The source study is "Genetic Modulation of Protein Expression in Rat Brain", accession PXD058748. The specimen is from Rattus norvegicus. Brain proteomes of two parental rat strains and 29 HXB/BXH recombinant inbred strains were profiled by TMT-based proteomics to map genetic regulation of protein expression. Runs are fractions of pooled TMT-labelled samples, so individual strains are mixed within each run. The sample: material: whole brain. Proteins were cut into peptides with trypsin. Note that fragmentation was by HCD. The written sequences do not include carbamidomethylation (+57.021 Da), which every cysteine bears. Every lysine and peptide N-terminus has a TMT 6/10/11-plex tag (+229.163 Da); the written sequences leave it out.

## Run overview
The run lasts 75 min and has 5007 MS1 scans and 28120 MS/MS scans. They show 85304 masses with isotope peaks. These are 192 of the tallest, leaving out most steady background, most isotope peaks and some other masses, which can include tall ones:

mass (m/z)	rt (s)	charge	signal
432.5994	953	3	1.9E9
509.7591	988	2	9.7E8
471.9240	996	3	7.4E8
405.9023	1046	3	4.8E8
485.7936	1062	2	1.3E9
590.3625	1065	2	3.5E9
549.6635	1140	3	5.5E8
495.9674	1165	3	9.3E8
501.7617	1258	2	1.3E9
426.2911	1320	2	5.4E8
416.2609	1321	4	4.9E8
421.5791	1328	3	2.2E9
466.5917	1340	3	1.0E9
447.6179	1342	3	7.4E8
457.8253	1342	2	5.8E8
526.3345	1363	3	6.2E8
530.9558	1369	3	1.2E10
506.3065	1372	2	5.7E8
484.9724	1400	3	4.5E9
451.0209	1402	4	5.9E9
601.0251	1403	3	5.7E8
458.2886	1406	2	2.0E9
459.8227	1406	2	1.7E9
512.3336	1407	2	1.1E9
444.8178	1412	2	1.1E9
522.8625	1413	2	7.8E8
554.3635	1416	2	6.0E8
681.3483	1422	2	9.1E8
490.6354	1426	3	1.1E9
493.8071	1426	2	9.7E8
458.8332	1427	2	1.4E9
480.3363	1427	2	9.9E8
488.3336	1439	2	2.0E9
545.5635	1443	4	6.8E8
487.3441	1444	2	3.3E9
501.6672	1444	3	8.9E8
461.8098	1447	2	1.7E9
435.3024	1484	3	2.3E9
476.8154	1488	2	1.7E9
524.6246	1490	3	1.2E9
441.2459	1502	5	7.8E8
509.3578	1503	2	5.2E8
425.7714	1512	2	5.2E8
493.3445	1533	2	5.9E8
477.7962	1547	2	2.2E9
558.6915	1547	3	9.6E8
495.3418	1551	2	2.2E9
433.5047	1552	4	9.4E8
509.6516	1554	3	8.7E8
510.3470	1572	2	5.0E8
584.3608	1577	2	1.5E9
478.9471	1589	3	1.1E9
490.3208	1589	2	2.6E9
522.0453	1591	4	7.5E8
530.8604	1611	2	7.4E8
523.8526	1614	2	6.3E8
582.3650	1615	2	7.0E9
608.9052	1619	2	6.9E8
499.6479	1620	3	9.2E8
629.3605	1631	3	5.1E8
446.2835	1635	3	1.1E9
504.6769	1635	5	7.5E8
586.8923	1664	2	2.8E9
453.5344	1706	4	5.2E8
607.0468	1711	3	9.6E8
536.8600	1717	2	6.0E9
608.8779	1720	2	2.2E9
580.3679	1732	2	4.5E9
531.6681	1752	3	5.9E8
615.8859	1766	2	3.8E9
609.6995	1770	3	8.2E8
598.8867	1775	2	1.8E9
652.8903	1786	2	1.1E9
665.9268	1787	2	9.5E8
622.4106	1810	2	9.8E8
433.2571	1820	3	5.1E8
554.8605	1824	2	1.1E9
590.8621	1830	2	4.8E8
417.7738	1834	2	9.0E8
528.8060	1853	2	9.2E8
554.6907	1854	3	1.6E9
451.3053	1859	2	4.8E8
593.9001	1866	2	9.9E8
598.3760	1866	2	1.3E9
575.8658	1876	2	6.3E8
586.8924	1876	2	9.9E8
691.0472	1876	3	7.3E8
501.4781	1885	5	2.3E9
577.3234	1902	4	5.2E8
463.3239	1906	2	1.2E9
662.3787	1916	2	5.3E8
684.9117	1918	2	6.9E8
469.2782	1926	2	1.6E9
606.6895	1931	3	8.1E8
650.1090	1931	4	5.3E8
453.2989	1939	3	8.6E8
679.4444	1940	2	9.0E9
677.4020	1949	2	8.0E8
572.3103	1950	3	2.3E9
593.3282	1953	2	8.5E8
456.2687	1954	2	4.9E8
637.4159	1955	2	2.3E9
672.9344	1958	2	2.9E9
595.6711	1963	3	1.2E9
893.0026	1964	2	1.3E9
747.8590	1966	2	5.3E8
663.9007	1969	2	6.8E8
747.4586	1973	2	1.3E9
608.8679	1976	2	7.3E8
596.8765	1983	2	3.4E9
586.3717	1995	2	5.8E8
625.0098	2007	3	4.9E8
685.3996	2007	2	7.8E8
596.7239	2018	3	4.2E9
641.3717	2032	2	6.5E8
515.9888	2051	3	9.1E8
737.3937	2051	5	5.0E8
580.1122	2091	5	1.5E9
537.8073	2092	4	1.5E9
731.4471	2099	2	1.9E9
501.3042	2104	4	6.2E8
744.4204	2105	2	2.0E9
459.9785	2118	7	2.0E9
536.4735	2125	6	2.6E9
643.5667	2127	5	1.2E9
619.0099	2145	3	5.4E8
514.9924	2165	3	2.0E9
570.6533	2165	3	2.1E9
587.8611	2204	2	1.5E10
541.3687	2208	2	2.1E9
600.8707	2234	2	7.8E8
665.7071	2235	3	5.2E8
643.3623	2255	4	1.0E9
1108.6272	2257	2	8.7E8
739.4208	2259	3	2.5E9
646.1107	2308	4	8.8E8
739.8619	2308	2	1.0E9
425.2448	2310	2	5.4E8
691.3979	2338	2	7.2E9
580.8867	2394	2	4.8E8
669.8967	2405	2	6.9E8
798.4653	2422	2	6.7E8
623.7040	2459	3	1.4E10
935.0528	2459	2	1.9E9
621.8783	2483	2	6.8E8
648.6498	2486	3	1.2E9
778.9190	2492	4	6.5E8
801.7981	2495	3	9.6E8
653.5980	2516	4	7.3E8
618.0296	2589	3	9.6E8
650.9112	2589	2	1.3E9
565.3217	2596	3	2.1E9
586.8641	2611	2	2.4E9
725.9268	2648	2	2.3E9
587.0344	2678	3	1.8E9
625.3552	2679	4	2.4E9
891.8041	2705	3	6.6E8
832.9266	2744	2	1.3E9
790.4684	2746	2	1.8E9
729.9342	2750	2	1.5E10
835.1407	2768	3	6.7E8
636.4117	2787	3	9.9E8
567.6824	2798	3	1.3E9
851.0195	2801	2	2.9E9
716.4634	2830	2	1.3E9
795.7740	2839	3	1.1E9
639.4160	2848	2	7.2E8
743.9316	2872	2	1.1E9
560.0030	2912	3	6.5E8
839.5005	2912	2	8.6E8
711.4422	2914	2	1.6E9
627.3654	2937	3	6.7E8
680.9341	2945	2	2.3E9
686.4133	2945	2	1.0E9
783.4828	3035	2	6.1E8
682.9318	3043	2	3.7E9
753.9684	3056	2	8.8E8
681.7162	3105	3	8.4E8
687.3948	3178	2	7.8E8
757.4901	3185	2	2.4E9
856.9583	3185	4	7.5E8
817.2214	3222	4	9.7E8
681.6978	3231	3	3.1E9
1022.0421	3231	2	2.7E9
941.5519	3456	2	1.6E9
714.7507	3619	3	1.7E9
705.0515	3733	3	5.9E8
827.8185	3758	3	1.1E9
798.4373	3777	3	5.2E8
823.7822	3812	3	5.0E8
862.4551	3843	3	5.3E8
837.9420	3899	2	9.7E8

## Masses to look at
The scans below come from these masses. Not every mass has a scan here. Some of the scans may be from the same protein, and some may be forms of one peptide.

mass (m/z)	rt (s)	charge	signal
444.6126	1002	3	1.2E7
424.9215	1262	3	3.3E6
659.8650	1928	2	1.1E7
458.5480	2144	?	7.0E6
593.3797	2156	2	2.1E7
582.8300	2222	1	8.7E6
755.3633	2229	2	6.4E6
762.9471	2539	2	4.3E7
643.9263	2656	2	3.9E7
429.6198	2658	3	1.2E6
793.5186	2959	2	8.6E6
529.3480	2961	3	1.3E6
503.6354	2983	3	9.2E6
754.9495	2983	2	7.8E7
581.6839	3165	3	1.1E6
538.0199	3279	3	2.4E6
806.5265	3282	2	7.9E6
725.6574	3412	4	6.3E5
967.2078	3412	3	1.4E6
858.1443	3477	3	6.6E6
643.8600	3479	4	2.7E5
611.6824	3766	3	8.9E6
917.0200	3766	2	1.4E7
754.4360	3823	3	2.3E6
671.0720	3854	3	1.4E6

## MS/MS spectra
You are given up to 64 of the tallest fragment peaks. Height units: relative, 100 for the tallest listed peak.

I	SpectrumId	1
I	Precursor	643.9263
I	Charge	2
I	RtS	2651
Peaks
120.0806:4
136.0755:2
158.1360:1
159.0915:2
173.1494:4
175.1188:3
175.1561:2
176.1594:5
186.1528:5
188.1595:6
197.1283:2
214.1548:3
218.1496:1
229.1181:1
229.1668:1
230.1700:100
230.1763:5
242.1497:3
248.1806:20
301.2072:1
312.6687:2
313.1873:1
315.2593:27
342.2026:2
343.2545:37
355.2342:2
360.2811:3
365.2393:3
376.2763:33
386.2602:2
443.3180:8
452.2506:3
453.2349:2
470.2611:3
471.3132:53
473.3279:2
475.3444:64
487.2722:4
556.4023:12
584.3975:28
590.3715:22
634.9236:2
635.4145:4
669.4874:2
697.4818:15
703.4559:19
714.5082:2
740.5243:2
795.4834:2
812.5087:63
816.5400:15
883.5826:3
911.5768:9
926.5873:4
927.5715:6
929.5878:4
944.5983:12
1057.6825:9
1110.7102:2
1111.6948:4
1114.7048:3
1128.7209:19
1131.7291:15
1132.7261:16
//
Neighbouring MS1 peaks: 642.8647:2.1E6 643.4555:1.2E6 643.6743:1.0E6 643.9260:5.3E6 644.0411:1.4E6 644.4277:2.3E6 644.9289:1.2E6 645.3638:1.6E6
Top hit: LQLLDVK, 99%
Protein: Protein VAC14 homolog (Vac14, Q80W92)
Marked peaks:
m/z 214.15: int QL-CO
m/z 229.12: int LD
m/z 230.17: cleaved tag
m/z 242.15: int QL
m/z 315.26: a1
m/z 342.20: int LLD
m/z 343.25: b1
m/z 355.23: int QLL
m/z 376.28: y1
m/z 443.32: a2
m/z 470.26: int QLLD
m/z 471.31: b2
m/z 475.34: y2
m/z 556.40: a3
m/z 584.40: b3
m/z 590.37: y3
m/z 634.92: precursor-H2O²⁺
m/z 635.41: precursor-NH3²⁺
m/z 669.49: a4
m/z 697.48: b4
m/z 703.46: y4
m/z 795.48: b5-NH3
m/z 812.51: b5
m/z 816.54: y5
m/z 883.58: a6
m/z 911.58: b6
m/z 926.59: y6-H2O
m/z 927.57: y6-NH3
m/z 944.60: y6

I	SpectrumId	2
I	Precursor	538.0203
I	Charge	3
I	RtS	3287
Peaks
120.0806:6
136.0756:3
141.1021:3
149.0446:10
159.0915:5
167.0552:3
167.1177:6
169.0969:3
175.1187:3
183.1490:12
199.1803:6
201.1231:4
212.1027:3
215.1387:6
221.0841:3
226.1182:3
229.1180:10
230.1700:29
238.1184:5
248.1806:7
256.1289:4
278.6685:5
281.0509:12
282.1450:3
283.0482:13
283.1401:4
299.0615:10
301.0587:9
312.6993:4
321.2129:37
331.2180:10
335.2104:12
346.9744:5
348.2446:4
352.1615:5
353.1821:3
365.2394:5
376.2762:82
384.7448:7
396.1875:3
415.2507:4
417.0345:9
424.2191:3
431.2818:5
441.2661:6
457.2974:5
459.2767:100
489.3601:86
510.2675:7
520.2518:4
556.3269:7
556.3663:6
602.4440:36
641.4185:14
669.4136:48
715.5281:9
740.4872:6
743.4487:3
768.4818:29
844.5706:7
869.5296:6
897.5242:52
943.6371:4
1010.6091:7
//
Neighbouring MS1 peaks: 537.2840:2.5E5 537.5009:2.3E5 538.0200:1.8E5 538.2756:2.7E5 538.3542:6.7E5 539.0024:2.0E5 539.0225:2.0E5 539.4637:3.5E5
Top hit: TQPIVEILLK, 99%
Protein: a variant or close relative of Calcium binding protein 39 (Cab39, A0A0G2JZH0)
Marked peaks:
m/z 201.12: int VE-CO
m/z 226.12: int QP
m/z 229.12: int VE
m/z 230.17: cleaved tag
m/z 331.22: b1
m/z 376.28: y1
m/z 431.28: a2
m/z 441.27: b2-H2O
m/z 459.28: b2
m/z 489.36: y2
m/z 556.33: b3
m/z 602.44: y3
m/z 641.42: y9²⁺
m/z 669.41: b4
m/z 715.53: y4
m/z 740.49: a5
m/z 768.48: b5
m/z 844.57: y5
m/z 869.53: a6
m/z 897.52: b6
m/z 943.64: y6
m/z 1010.61: b7

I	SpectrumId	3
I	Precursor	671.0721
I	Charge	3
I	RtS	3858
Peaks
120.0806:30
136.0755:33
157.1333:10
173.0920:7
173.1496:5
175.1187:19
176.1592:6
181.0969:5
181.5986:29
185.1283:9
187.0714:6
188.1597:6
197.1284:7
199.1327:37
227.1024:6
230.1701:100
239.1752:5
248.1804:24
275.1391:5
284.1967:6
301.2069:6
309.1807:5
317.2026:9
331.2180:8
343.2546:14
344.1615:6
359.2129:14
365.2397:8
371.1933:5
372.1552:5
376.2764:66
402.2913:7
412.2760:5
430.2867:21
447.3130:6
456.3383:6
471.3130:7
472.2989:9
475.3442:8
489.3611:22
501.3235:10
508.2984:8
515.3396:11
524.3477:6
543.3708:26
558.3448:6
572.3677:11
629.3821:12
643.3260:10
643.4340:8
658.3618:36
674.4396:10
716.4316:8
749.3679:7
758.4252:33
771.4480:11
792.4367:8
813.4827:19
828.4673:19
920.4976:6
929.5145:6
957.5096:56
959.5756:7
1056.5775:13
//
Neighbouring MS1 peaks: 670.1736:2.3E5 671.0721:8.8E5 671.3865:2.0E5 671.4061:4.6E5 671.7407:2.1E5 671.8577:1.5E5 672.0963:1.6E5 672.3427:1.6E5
Top hit: TVAQELLTLPSLVELR, 99%
Protein: ATP-binding cassette sub-family A member 7 (Abca7, Q7TNJ2)
Marked peaks:
m/z 175.12: y1
m/z 230.17: cleaved tag
m/z 331.22: b1
m/z 402.29: a2
m/z 412.28: b2-H2O
m/z 430.29: b2
m/z 501.32: b3
m/z 629.38: b4
m/z 716.43: y6
m/z 758.43: b5
m/z 813.48: y7

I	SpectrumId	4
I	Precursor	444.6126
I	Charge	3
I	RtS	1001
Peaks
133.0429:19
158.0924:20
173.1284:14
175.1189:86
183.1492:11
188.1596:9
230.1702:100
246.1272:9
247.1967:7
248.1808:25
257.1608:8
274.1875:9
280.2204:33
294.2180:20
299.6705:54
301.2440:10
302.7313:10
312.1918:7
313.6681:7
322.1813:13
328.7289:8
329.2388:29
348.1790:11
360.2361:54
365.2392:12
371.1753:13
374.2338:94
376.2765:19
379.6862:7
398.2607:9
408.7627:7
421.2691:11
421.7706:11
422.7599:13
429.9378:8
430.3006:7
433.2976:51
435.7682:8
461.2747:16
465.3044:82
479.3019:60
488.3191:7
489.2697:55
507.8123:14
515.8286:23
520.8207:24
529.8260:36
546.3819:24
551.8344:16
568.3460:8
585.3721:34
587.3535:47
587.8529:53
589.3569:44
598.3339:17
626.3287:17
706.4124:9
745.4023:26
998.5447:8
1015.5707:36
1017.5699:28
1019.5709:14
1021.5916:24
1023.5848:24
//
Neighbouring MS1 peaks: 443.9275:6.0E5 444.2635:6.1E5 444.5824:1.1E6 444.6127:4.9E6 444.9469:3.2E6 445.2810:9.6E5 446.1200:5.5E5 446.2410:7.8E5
Top hit: KCPLTVR, 99%
Protein: a variant or close relative of Ephrin type-A receptor 3 (Epha3, O08680)
Marked peaks:
m/z 133.04: imm(C(cam))
m/z 158.09: y1-NH3
m/z 175.12: y1
m/z 230.17: cleaved tag
m/z 257.16: y2-NH3
m/z 274.19: y2
m/z 294.22: b1²⁺
m/z 312.19: int PLT
m/z 371.18: int CPL
m/z 374.23: b2²⁺
m/z 422.76: b3²⁺
m/z 479.30: b4²⁺
m/z 488.32: y4
m/z 520.82: b5-H2O²⁺
m/z 529.83: b5²⁺
m/z 568.35: y5-NH3
m/z 585.37: y5
m/z 745.40: y6

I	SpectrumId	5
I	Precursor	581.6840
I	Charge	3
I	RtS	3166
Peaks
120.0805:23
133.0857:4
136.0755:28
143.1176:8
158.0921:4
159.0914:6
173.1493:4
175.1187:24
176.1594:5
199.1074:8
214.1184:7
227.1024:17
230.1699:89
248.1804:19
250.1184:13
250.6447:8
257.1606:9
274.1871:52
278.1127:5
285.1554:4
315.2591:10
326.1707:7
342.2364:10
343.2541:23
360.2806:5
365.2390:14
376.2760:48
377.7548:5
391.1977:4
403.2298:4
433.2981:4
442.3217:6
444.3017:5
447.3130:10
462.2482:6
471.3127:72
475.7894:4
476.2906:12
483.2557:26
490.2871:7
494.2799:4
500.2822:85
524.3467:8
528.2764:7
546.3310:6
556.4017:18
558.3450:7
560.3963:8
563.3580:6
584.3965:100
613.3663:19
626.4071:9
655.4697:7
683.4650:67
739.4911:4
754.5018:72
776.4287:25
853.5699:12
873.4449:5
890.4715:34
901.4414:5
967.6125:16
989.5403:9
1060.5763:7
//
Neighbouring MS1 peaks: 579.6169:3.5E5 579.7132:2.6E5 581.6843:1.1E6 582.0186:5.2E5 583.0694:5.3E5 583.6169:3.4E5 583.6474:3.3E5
Top hit: IQLVAVNYIPEVR, 99%
Protein: Dynactin subunit 4 (Dctn4, Q9QUR2)
Marked peaks:
m/z 136.08: imm(Y)
m/z 158.09: y1-NH3
m/z 175.12: y1
m/z 199.11: int PE-CO
m/z 214.12: int VN
m/z 227.10: int PE
m/z 230.17: cleaved tag
m/z 250.12: int NY-CO
m/z 250.64: y4²⁺
m/z 257.16: y2-NH3
m/z 274.19: y2
m/z 278.11: int NY
m/z 285.16: int AVN
m/z 315.26: a1
m/z 326.17: int PEV
m/z 343.25: b1
m/z 391.20: int NYI
m/z 403.23: y3
m/z 471.31: b2
m/z 483.26: y4-NH3
m/z 500.28: y4
m/z 556.40: a3
m/z 584.40: b3
m/z 613.37: y5
m/z 655.47: a4
m/z 683.47: b4
m/z 754.50: b5
m/z 776.43: y6
m/z 853.57: b6
m/z 873.44: y7-NH3
m/z 890.47: y7
m/z 967.61: b7
m/z 989.54: y8
m/z 1060.58: y9

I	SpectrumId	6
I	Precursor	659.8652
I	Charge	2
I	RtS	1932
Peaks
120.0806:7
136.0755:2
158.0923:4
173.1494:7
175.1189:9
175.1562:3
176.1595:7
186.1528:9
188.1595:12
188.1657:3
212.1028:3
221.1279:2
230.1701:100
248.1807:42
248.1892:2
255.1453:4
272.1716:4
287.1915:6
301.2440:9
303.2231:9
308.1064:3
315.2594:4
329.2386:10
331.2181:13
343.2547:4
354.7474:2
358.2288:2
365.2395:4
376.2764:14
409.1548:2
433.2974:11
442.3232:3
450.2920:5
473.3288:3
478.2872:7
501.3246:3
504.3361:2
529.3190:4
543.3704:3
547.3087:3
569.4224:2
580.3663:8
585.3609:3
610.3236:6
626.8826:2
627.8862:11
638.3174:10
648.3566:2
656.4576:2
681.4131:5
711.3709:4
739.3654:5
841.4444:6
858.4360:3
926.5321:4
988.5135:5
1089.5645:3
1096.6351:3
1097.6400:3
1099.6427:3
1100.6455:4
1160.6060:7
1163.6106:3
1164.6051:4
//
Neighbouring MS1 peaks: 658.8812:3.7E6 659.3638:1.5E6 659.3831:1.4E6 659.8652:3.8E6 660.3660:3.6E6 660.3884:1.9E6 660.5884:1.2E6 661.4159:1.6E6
Top hit: TFCTFGK, 99%
Protein: Protocadherin 17 (Predicted) (Pcdh17, A6HU20)
Marked peaks:
m/z 120.08: imm(F)
m/z 230.17: cleaved tag
m/z 303.22: a1
m/z 331.22: b1
m/z 376.28: y1
m/z 409.15: int FCT
m/z 433.30: y2
m/z 450.29: a2
m/z 478.29: b2
m/z 580.37: y3
m/z 610.32: a3
m/z 638.32: b3
m/z 681.41: y4
m/z 711.37: a4
m/z 739.37: b4
m/z 841.44: y5
m/z 988.51: y6

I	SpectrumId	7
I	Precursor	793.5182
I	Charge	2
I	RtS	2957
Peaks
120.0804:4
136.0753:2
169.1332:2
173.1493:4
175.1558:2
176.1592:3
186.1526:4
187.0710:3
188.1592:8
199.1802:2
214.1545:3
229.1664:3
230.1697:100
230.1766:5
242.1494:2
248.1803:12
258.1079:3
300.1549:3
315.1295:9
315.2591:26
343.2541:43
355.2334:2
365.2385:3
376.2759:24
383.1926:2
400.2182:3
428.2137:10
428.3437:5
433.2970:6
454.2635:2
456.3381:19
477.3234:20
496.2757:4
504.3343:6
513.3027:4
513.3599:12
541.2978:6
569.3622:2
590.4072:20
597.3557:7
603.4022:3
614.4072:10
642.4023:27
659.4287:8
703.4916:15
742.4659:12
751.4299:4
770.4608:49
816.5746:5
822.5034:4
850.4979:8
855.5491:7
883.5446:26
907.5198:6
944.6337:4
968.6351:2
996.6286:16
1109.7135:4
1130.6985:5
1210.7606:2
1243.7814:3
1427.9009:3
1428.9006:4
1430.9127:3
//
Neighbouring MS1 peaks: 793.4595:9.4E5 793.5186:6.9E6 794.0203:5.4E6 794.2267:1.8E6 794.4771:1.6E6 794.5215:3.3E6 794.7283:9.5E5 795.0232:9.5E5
Top hit: LLGEQIILTK, 99%
Protein: PET117 homolog (LOC134486458, A0ABK0L5V1)
Marked peaks:
m/z 187.07: int GE
m/z 214.15: int QI-CO
m/z 230.17: cleaved tag
m/z 242.15: int QI
m/z 258.11: int EQ
m/z 300.15: int LGE
m/z 315.13: int GEQ
m/z 315.26: a1
m/z 343.25: b1
m/z 355.23: int QII
m/z 376.28: y1
m/z 428.21: int LGEQ
m/z 428.34: a2
m/z 456.34: b2
m/z 477.32: y2
m/z 513.36: b3
m/z 590.41: y3
m/z 614.41: a4
m/z 642.40: b4
m/z 703.49: y4
m/z 742.47: a5
m/z 770.46: b5
m/z 816.57: y5
m/z 855.55: a6
m/z 883.54: b6
m/z 944.63: y6
m/z 968.64: a7
m/z 996.63: b7
m/z 1109.71: b8
m/z 1130.70: y8
m/z 1210.76: b9
m/z 1243.78: y9

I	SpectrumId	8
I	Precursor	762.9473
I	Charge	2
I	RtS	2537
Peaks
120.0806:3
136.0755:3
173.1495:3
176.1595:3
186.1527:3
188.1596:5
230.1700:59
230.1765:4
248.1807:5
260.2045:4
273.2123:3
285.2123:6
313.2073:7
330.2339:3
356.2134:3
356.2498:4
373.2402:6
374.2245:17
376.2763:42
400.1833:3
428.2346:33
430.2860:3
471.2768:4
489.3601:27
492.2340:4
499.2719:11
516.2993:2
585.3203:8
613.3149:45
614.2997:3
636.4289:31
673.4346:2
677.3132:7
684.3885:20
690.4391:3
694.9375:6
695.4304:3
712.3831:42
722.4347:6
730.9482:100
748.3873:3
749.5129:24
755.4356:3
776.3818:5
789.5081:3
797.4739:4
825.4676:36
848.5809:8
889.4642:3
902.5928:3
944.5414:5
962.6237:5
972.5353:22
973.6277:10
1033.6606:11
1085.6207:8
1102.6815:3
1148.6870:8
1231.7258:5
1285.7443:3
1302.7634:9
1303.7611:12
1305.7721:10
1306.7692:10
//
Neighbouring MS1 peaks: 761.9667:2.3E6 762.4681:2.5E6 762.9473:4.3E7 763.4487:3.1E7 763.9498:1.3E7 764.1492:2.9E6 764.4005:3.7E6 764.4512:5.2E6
Top hit: M(+15.99)DANVLFLK, 99%
Protein: Sulfotransferase 4A1 (Sult4a1, P63047)
Marked peaks:
m/z 120.08: imm(F)
m/z 230.17: cleaved tag
m/z 376.28: y1
m/z 400.18: int DANV
m/z 428.23: b2-CH4SO
m/z 489.36: y2
m/z 492.23: b2
m/z 499.27: b3-CH4SO
m/z 613.31: b4-CH4SO
m/z 636.43: y3
m/z 677.31: b4
m/z 712.38: b5-CH4SO
m/z 730.95: precursor-CH4SO²⁺
m/z 748.39: a5
m/z 749.51: y4
m/z 776.38: b5
m/z 825.47: b6-CH4SO
m/z 848.58: y5
m/z 889.46: b6
m/z 962.62: y6
m/z 972.54: b7-CH4SO
m/z 1033.66: y7
m/z 1085.62: b8-CH4SO
m/z 1148.69: y8

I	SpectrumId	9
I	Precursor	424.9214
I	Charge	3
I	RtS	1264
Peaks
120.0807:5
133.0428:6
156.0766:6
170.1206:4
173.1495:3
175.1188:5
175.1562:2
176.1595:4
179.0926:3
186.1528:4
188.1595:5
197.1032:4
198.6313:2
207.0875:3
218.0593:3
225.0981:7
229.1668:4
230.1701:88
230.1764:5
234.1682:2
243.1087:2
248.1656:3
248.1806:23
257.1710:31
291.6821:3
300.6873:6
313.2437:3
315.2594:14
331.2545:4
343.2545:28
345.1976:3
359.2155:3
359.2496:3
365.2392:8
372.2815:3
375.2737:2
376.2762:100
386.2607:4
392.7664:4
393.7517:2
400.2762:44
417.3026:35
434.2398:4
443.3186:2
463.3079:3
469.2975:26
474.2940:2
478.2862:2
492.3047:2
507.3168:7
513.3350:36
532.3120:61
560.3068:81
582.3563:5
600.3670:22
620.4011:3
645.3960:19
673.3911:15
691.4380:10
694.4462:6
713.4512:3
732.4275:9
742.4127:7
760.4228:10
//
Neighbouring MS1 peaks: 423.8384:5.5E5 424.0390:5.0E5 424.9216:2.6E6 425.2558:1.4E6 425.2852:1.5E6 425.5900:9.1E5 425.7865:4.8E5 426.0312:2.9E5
Top hit: LGCLSHK, 99%
Protein: Regulator of G-protein signaling 8 (Rgs8, P49804)
Marked peaks:
m/z 133.04: imm(C(cam))
m/z 197.10: int SH-CO
m/z 207.09: int SH-H2O
m/z 218.06: int GC
m/z 225.10: int SH
m/z 230.17: cleaved tag
m/z 257.17: y2²⁺
m/z 291.68: y3-H2O²⁺
m/z 300.69: y3²⁺
m/z 315.26: a1
m/z 343.25: b1
m/z 359.25: y1-NH3
m/z 372.28: a2
m/z 376.28: y1
m/z 400.28: b2
m/z 513.34: y2
m/z 532.31: a3
m/z 560.31: b3
m/z 582.36: y3-H2O
m/z 600.37: y3
m/z 645.40: a4
m/z 673.39: b4
m/z 713.45: y4
m/z 732.43: a5
m/z 742.41: b5-H2O
m/z 760.42: b5

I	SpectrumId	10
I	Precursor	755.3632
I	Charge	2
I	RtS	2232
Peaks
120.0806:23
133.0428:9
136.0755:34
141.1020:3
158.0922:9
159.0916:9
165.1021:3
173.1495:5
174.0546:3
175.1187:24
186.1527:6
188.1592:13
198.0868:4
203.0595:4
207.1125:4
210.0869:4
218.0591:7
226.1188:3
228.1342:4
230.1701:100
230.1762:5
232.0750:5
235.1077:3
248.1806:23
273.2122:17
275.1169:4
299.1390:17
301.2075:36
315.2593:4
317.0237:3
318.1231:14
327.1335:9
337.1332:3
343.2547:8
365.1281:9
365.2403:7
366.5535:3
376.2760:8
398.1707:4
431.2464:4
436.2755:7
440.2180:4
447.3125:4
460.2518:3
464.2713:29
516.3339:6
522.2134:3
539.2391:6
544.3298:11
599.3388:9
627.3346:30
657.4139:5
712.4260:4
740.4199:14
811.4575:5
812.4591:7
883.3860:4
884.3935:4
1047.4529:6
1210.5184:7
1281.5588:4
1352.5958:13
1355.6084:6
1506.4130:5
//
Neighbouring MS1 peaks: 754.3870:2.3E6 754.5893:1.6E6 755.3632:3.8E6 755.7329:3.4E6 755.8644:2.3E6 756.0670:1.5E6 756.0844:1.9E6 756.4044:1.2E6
Top hit: AYYLACGFCR, 90%
Protein: Dynactin subunit 4 (Dctn4, Q9QUR2)
Marked peaks:
m/z 120.08: imm(F)
m/z 133.04: imm(C(cam))
m/z 136.08: imm(Y)
m/z 158.09: y1-NH3
m/z 175.12: y1
m/z 218.06: int CG
m/z 230.17: cleaved tag
m/z 232.08: int AC
m/z 273.21: a1
m/z 299.14: int YY-CO
m/z 301.21: b1
m/z 318.12: y2-NH3
m/z 327.13: int YY
m/z 365.13: int CGF
m/z 436.28: a2
m/z 440.22: int YYL
m/z 464.27: b2
m/z 522.21: y4-NH3
m/z 539.24: y4
m/z 599.34: a3
m/z 627.33: b3
m/z 712.43: a4
m/z 740.42: b4
m/z 811.46: b5
m/z 883.39: y7
m/z 884.39: y7 M+1

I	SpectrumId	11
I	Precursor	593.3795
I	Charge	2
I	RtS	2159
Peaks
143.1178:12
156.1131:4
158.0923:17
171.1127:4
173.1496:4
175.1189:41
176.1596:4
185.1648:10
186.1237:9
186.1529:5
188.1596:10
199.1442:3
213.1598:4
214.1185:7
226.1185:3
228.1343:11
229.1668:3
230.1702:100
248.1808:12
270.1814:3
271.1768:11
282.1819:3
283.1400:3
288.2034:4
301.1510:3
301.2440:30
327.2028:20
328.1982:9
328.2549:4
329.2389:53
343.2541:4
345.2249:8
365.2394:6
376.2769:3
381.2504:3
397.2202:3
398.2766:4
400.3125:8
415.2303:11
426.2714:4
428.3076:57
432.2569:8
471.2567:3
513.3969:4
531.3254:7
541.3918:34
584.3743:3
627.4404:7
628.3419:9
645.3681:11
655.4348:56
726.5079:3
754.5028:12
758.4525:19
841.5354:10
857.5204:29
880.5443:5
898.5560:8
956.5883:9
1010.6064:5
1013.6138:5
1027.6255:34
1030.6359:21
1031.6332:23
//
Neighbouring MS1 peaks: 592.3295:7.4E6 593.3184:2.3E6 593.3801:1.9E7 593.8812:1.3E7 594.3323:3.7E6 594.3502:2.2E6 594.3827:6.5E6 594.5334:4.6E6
Top hit: VVINVSGLR, 99%
Protein: Potassium voltage-gated channel subfamily A member 4 (Kcna4, P15385)
Marked peaks:
m/z 143.12: int GL-CO
m/z 158.09: y1-NH3
m/z 171.11: int GL
m/z 175.12: y1
m/z 185.16: int VI-CO
m/z 186.12: int NV-CO
m/z 213.16: int VI
m/z 214.12: int NV
m/z 228.13: int IN
m/z 230.17: cleaved tag
m/z 271.18: y2-NH3
m/z 283.14: int NVS-H2O
m/z 288.20: y2
m/z 301.15: int NVS
m/z 301.24: a1
m/z 327.20: int VIN
m/z 328.20: y3-NH3
m/z 329.24: b1
m/z 345.22: y3
m/z 400.31: a2
m/z 415.23: y4-NH3
m/z 426.27: int VINV
m/z 428.31: b2
m/z 432.26: y4
m/z 513.40: a3
m/z 531.33: y5
m/z 541.39: b3
m/z 584.37: precursor-H2O²⁺
m/z 627.44: a4
m/z 628.34: y6-NH3
m/z 645.37: y6
m/z 655.43: b4
m/z 726.51: a5
m/z 754.50: b5
m/z 758.45: y7
m/z 841.54: b6
m/z 857.52: y8
m/z 880.54: b7-H2O
m/z 898.56: b7

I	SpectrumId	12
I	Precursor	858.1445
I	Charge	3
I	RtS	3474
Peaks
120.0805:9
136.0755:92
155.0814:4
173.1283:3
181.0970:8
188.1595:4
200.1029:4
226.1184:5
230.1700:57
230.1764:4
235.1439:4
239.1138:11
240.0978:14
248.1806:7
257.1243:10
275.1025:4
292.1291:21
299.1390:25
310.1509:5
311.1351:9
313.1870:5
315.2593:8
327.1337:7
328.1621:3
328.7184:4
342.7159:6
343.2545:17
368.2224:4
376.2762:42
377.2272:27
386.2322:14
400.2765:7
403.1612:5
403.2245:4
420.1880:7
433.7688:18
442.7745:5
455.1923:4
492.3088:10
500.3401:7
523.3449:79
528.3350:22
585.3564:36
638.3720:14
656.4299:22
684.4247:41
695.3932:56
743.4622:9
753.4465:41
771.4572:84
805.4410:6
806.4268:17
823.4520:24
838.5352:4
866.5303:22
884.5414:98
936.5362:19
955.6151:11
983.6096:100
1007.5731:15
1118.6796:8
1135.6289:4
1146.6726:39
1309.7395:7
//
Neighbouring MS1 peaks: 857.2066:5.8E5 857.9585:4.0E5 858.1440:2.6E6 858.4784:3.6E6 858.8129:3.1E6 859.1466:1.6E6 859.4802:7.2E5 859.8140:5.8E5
Top hit: LGQGVSLVYYQQALQGDFK, 99%
Protein: Junctional adhesion molecule B (Jam2, Q3MHC0)
Marked peaks:
m/z 120.08: imm(F)
m/z 136.08: imm(Y)
m/z 200.10: int QA
m/z 230.17: cleaved tag
m/z 257.12: int QQ
m/z 292.13: int YQ
m/z 299.14: int YY-CO
m/z 313.19: int QAL
m/z 315.26: a1
m/z 327.13: int YY
m/z 328.16: int QQA
m/z 343.25: b1
m/z 376.28: y1
m/z 400.28: b2
m/z 403.22: y5-H2O²⁺
m/z 420.19: int YQQ
m/z 455.19: int YYQ
m/z 500.34: a3
m/z 523.34: y2
m/z 528.34: b3
m/z 585.36: b4
m/z 638.37: y3
m/z 656.43: a5
m/z 684.42: b5
m/z 695.39: y4
m/z 743.46: a6
m/z 753.45: b6-H2O
m/z 771.46: b6
m/z 805.44: y5-H2O
m/z 806.43: y5-NH3
m/z 823.45: y5
m/z 866.53: b7-H2O
m/z 884.54: b7
m/z 936.54: y6
m/z 955.62: a8
m/z 983.61: b8
m/z 1007.57: y7
m/z 1118.68: a9
m/z 1135.63: y8
m/z 1146.67: b9
m/z 1309.74: b10

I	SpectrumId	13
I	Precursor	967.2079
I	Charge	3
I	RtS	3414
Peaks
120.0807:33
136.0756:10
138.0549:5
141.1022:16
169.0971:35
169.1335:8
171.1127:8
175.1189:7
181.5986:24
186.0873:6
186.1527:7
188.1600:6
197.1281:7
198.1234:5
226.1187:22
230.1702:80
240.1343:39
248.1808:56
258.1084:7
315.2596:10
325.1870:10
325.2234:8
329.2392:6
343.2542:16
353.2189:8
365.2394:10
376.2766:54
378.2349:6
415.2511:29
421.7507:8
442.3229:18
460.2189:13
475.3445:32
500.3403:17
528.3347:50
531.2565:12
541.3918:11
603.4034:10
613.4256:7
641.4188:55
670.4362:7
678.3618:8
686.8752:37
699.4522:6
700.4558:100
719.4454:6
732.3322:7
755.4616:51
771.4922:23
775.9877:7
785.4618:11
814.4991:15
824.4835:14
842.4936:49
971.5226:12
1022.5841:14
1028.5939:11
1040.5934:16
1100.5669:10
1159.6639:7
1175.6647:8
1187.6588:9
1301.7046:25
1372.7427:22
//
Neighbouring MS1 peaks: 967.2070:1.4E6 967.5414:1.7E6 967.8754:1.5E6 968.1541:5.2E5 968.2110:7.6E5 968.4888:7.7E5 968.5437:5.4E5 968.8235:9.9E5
Top hit: GQLINSPTFNAPAALFGEAAPQVK, 99%
Protein: Coiled-coil domain containing 120 (Ccdc120, D3ZAB5)
Marked peaks:
m/z 120.08: imm(F)
m/z 141.10: int AP-CO
m/z 169.10: int AP
m/z 186.09: int NA
m/z 198.12: int PQ-CO
m/z 226.12: int PQ
m/z 230.17: cleaved tag
m/z 240.13: int APA
m/z 258.11: int GEA
m/z 325.19: int PQV
m/z 353.22: int PAAL
m/z 376.28: y1
m/z 415.25: b2
m/z 460.22: int PTFN
m/z 475.34: y2
m/z 500.34: a3
m/z 528.33: b3
m/z 531.26: int PTFNA
m/z 603.40: y3
m/z 613.43: a4
m/z 641.42: b4
m/z 700.46: y4
m/z 755.46: b5
m/z 771.49: y5
m/z 814.50: a6
m/z 824.48: b6-H2O
m/z 842.49: b6
m/z 1022.58: b8-H2O
m/z 1028.59: y8
m/z 1040.59: b8
m/z 1159.66: a9
m/z 1175.66: y9
m/z 1187.66: b9
m/z 1301.70: b10
m/z 1372.74: b11

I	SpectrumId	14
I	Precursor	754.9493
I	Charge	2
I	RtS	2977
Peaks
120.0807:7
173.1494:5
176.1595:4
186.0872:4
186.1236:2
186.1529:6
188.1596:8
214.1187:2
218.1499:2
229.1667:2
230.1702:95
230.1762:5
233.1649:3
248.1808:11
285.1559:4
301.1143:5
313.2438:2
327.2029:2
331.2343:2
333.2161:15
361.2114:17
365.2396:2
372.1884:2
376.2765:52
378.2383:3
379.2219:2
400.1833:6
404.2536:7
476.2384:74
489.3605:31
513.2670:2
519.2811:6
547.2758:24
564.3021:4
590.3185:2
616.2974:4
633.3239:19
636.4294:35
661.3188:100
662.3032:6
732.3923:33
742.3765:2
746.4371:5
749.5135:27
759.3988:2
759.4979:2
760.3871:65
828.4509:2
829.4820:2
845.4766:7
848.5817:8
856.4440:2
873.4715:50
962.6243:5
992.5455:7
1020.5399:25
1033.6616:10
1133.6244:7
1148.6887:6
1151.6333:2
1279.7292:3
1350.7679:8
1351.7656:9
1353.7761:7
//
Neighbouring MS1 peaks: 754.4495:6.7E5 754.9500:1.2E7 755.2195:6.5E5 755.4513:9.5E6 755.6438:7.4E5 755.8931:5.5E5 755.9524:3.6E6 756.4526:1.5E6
Against scan 8, this peptide measures about 16.00 Da lighter. Shared peaks include that scan's y1, y2, y3, y4, y5, y6, y7 and y8. Moved by the same mass: scan 8's b2 to 476.24, b4 to 661.32, b5 to 760.39, b6 to 873.47.
Top hit: MDANVLFLK, 99%
Protein: Sulfotransferase 4A1 (Sult4a1, P63047)
Marked peaks:
m/z 120.08: imm(F)
m/z 186.09: int AN
m/z 186.12: int NV-CO
m/z 214.12: int NV
m/z 230.17: cleaved tag
m/z 285.16: int ANV
m/z 301.11: int DAN
m/z 327.20: int NVL
m/z 333.22: a1
m/z 361.21: b1
m/z 376.28: y1
m/z 400.18: int DANV
m/z 476.24: b2
m/z 489.36: y2
m/z 519.28: a3
m/z 547.28: b3
m/z 633.32: a4
m/z 636.43: y3
m/z 661.32: b4
m/z 732.39: a5
m/z 742.38: b5-H2O
m/z 746.44: precursor-NH3²⁺
m/z 749.51: y4
m/z 760.39: b5
m/z 845.48: a6
m/z 848.58: y5
m/z 856.44: b6-NH3
m/z 873.47: b6
m/z 962.62: y6
m/z 992.55: a7
m/z 1020.54: b7
m/z 1033.66: y7
m/z 1133.62: b8
m/z 1148.69: y8

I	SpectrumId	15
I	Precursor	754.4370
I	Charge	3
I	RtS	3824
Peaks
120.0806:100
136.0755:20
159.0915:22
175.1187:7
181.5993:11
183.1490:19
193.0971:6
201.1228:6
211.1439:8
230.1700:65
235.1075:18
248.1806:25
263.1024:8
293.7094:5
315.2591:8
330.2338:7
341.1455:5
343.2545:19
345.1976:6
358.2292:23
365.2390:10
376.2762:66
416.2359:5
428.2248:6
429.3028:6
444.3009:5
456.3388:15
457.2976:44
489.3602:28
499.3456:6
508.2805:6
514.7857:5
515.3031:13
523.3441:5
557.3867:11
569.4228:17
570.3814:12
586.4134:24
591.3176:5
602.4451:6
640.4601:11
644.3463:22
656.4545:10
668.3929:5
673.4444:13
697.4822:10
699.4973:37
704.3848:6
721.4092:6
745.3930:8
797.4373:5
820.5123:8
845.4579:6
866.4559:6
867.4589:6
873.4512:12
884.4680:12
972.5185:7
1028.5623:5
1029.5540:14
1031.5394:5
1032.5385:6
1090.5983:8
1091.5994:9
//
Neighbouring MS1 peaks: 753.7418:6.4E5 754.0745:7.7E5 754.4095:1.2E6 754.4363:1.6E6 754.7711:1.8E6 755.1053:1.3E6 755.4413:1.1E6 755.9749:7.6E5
Top hit: DAVETQVGFSWLPLLK, 99%
Protein: Dedicator of cytokinesis 9 (Dock9, F1LSM8)
Marked peaks:
m/z 120.08: imm(F)
m/z 159.09: imm(W)
m/z 230.17: cleaved tag
m/z 345.20: b1
m/z 376.28: y1
m/z 416.24: b2
m/z 489.36: y2
m/z 515.30: b3
m/z 602.45: y3
m/z 644.35: b4
m/z 699.50: y4
m/z 745.39: b5
m/z 845.46: a6
m/z 873.45: b6
m/z 972.52: b7

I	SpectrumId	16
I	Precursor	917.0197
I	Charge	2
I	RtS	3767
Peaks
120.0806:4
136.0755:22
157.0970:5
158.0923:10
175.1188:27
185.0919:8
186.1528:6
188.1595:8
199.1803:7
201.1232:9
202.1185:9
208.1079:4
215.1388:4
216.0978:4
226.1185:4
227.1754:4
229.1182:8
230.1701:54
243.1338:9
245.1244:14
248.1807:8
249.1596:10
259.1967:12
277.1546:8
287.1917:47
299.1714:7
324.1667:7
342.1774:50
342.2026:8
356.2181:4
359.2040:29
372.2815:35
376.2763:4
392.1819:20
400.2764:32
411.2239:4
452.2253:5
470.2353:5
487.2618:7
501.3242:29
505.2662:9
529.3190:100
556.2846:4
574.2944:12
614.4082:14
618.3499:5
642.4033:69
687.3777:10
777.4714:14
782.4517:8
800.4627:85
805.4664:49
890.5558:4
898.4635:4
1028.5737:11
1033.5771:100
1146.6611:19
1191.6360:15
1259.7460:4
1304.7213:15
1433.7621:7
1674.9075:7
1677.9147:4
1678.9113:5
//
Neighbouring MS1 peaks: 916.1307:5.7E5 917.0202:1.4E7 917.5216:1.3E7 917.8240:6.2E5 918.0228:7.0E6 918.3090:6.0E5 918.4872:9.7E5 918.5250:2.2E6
Top hit: GLELYLDLLSQPSR, 99%
Protein: Glutathione S-transferase theta-2 (Gstt2, P30713)
Marked peaks:
m/z 136.08: imm(Y)
m/z 157.10: int PS-CO
m/z 158.09: y1-NH3
m/z 175.12: y1
m/z 185.09: int PS
m/z 199.18: int LL-CO
m/z 201.12: int LS
m/z 215.14: int LE-CO
m/z 216.10: int SQ
m/z 226.12: int QP
m/z 227.18: int LL
m/z 229.12: int LD
m/z 230.17: cleaved tag
m/z 243.13: int LE
m/z 245.12: y2-NH3
m/z 249.16: int LY-CO
m/z 259.20: a1
m/z 277.15: int LY
m/z 287.19: b1
m/z 342.18: y3-NH3
m/z 342.20: int LDL
m/z 356.22: int LEL
m/z 359.20: y3
m/z 372.28: a2
m/z 392.18: int YLD
m/z 400.28: b2
m/z 470.24: y4-NH3
m/z 487.26: y4
m/z 501.32: a3
m/z 505.27: int LYLD
m/z 529.32: b3
m/z 556.28: y5-H2O
m/z 574.29: y5
m/z 614.41: a4
m/z 642.40: b4
m/z 687.38: y6
m/z 777.47: a5
m/z 782.45: y7-H2O
m/z 800.46: y7
m/z 805.47: b5
m/z 898.46: y8-NH3
m/z 1028.57: y9
m/z 1033.58: b7
m/z 1146.66: b8
m/z 1191.64: y10
m/z 1259.75: b9
m/z 1304.72: y11
m/z 1433.76: y12

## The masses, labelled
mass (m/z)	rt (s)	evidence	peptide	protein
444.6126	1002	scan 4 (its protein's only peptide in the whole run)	KCPLTVR	a variant or close relative of Epha3 (rests on one peptide)
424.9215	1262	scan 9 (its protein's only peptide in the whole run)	LGCLSHK	Rgs8 (rests on one peptide)
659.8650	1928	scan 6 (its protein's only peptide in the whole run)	TFCTFGK	Pcdh17 (rests on one peptide)
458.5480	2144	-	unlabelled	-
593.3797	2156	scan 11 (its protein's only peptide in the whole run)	VVINVSGLR	Kcna4 (rests on one peptide)
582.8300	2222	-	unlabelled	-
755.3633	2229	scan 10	AYYLACGFCR	Dctn4
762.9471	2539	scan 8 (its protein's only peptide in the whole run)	M(+15.99)DANVLFLK	Sult4a1 (rests on one peptide)
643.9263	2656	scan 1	LQLLDVK	Vac14
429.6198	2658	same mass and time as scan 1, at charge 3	LQLLDVK	Vac14
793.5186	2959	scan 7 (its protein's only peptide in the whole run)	LLGEQIILTK	PET117 homolog (A0ABK0L5V1) (rests on one peptide)
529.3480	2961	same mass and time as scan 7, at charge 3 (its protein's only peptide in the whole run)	LLGEQIILTK	PET117 homolog (A0ABK0L5V1) (rests on one peptide)
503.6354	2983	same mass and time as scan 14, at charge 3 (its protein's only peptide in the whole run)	MDANVLFLK	Sult4a1 (rests on one peptide)
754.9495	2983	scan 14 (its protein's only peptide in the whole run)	MDANVLFLK	Sult4a1 (rests on one peptide)
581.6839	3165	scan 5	IQLVAVNYIPEVR	Dctn4
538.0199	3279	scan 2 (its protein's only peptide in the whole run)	TQPIVEILLK	a variant or close relative of Cab39 (rests on one peptide)
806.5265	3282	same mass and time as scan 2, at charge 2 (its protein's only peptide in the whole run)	TQPIVEILLK	a variant or close relative of Cab39 (rests on one peptide)
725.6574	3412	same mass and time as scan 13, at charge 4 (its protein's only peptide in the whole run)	GQLINSPTFNAPAALFGEAAPQVK	Ccdc120 (rests on one peptide)
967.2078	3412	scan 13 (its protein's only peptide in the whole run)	GQLINSPTFNAPAALFGEAAPQVK	Ccdc120 (rests on one peptide)
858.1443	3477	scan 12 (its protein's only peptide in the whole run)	LGQGVSLVYYQQALQGDFK	Jam2 (rests on one peptide)
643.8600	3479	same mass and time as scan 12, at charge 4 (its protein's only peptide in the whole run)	LGQGVSLVYYQQALQGDFK	Jam2 (rests on one peptide)
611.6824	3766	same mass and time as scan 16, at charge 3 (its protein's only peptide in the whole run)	GLELYLDLLSQPSR	Gstt2 (rests on one peptide)
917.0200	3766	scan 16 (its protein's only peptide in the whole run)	GLELYLDLLSQPSR	Gstt2 (rests on one peptide)
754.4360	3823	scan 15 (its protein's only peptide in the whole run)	DAVETQVGFSWLPLLK	Dock9 (rests on one peptide)
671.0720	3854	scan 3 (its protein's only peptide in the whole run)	TVAQELLTLPSLVELR	Abca7 (rests on one peptide)

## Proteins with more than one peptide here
- Scans 5 and 10: 2 peptides of Dynactin subunit 4 (Dctn4, Q9QUR2). These scans cover residues 106-115 and 305-317 of its 467 residues.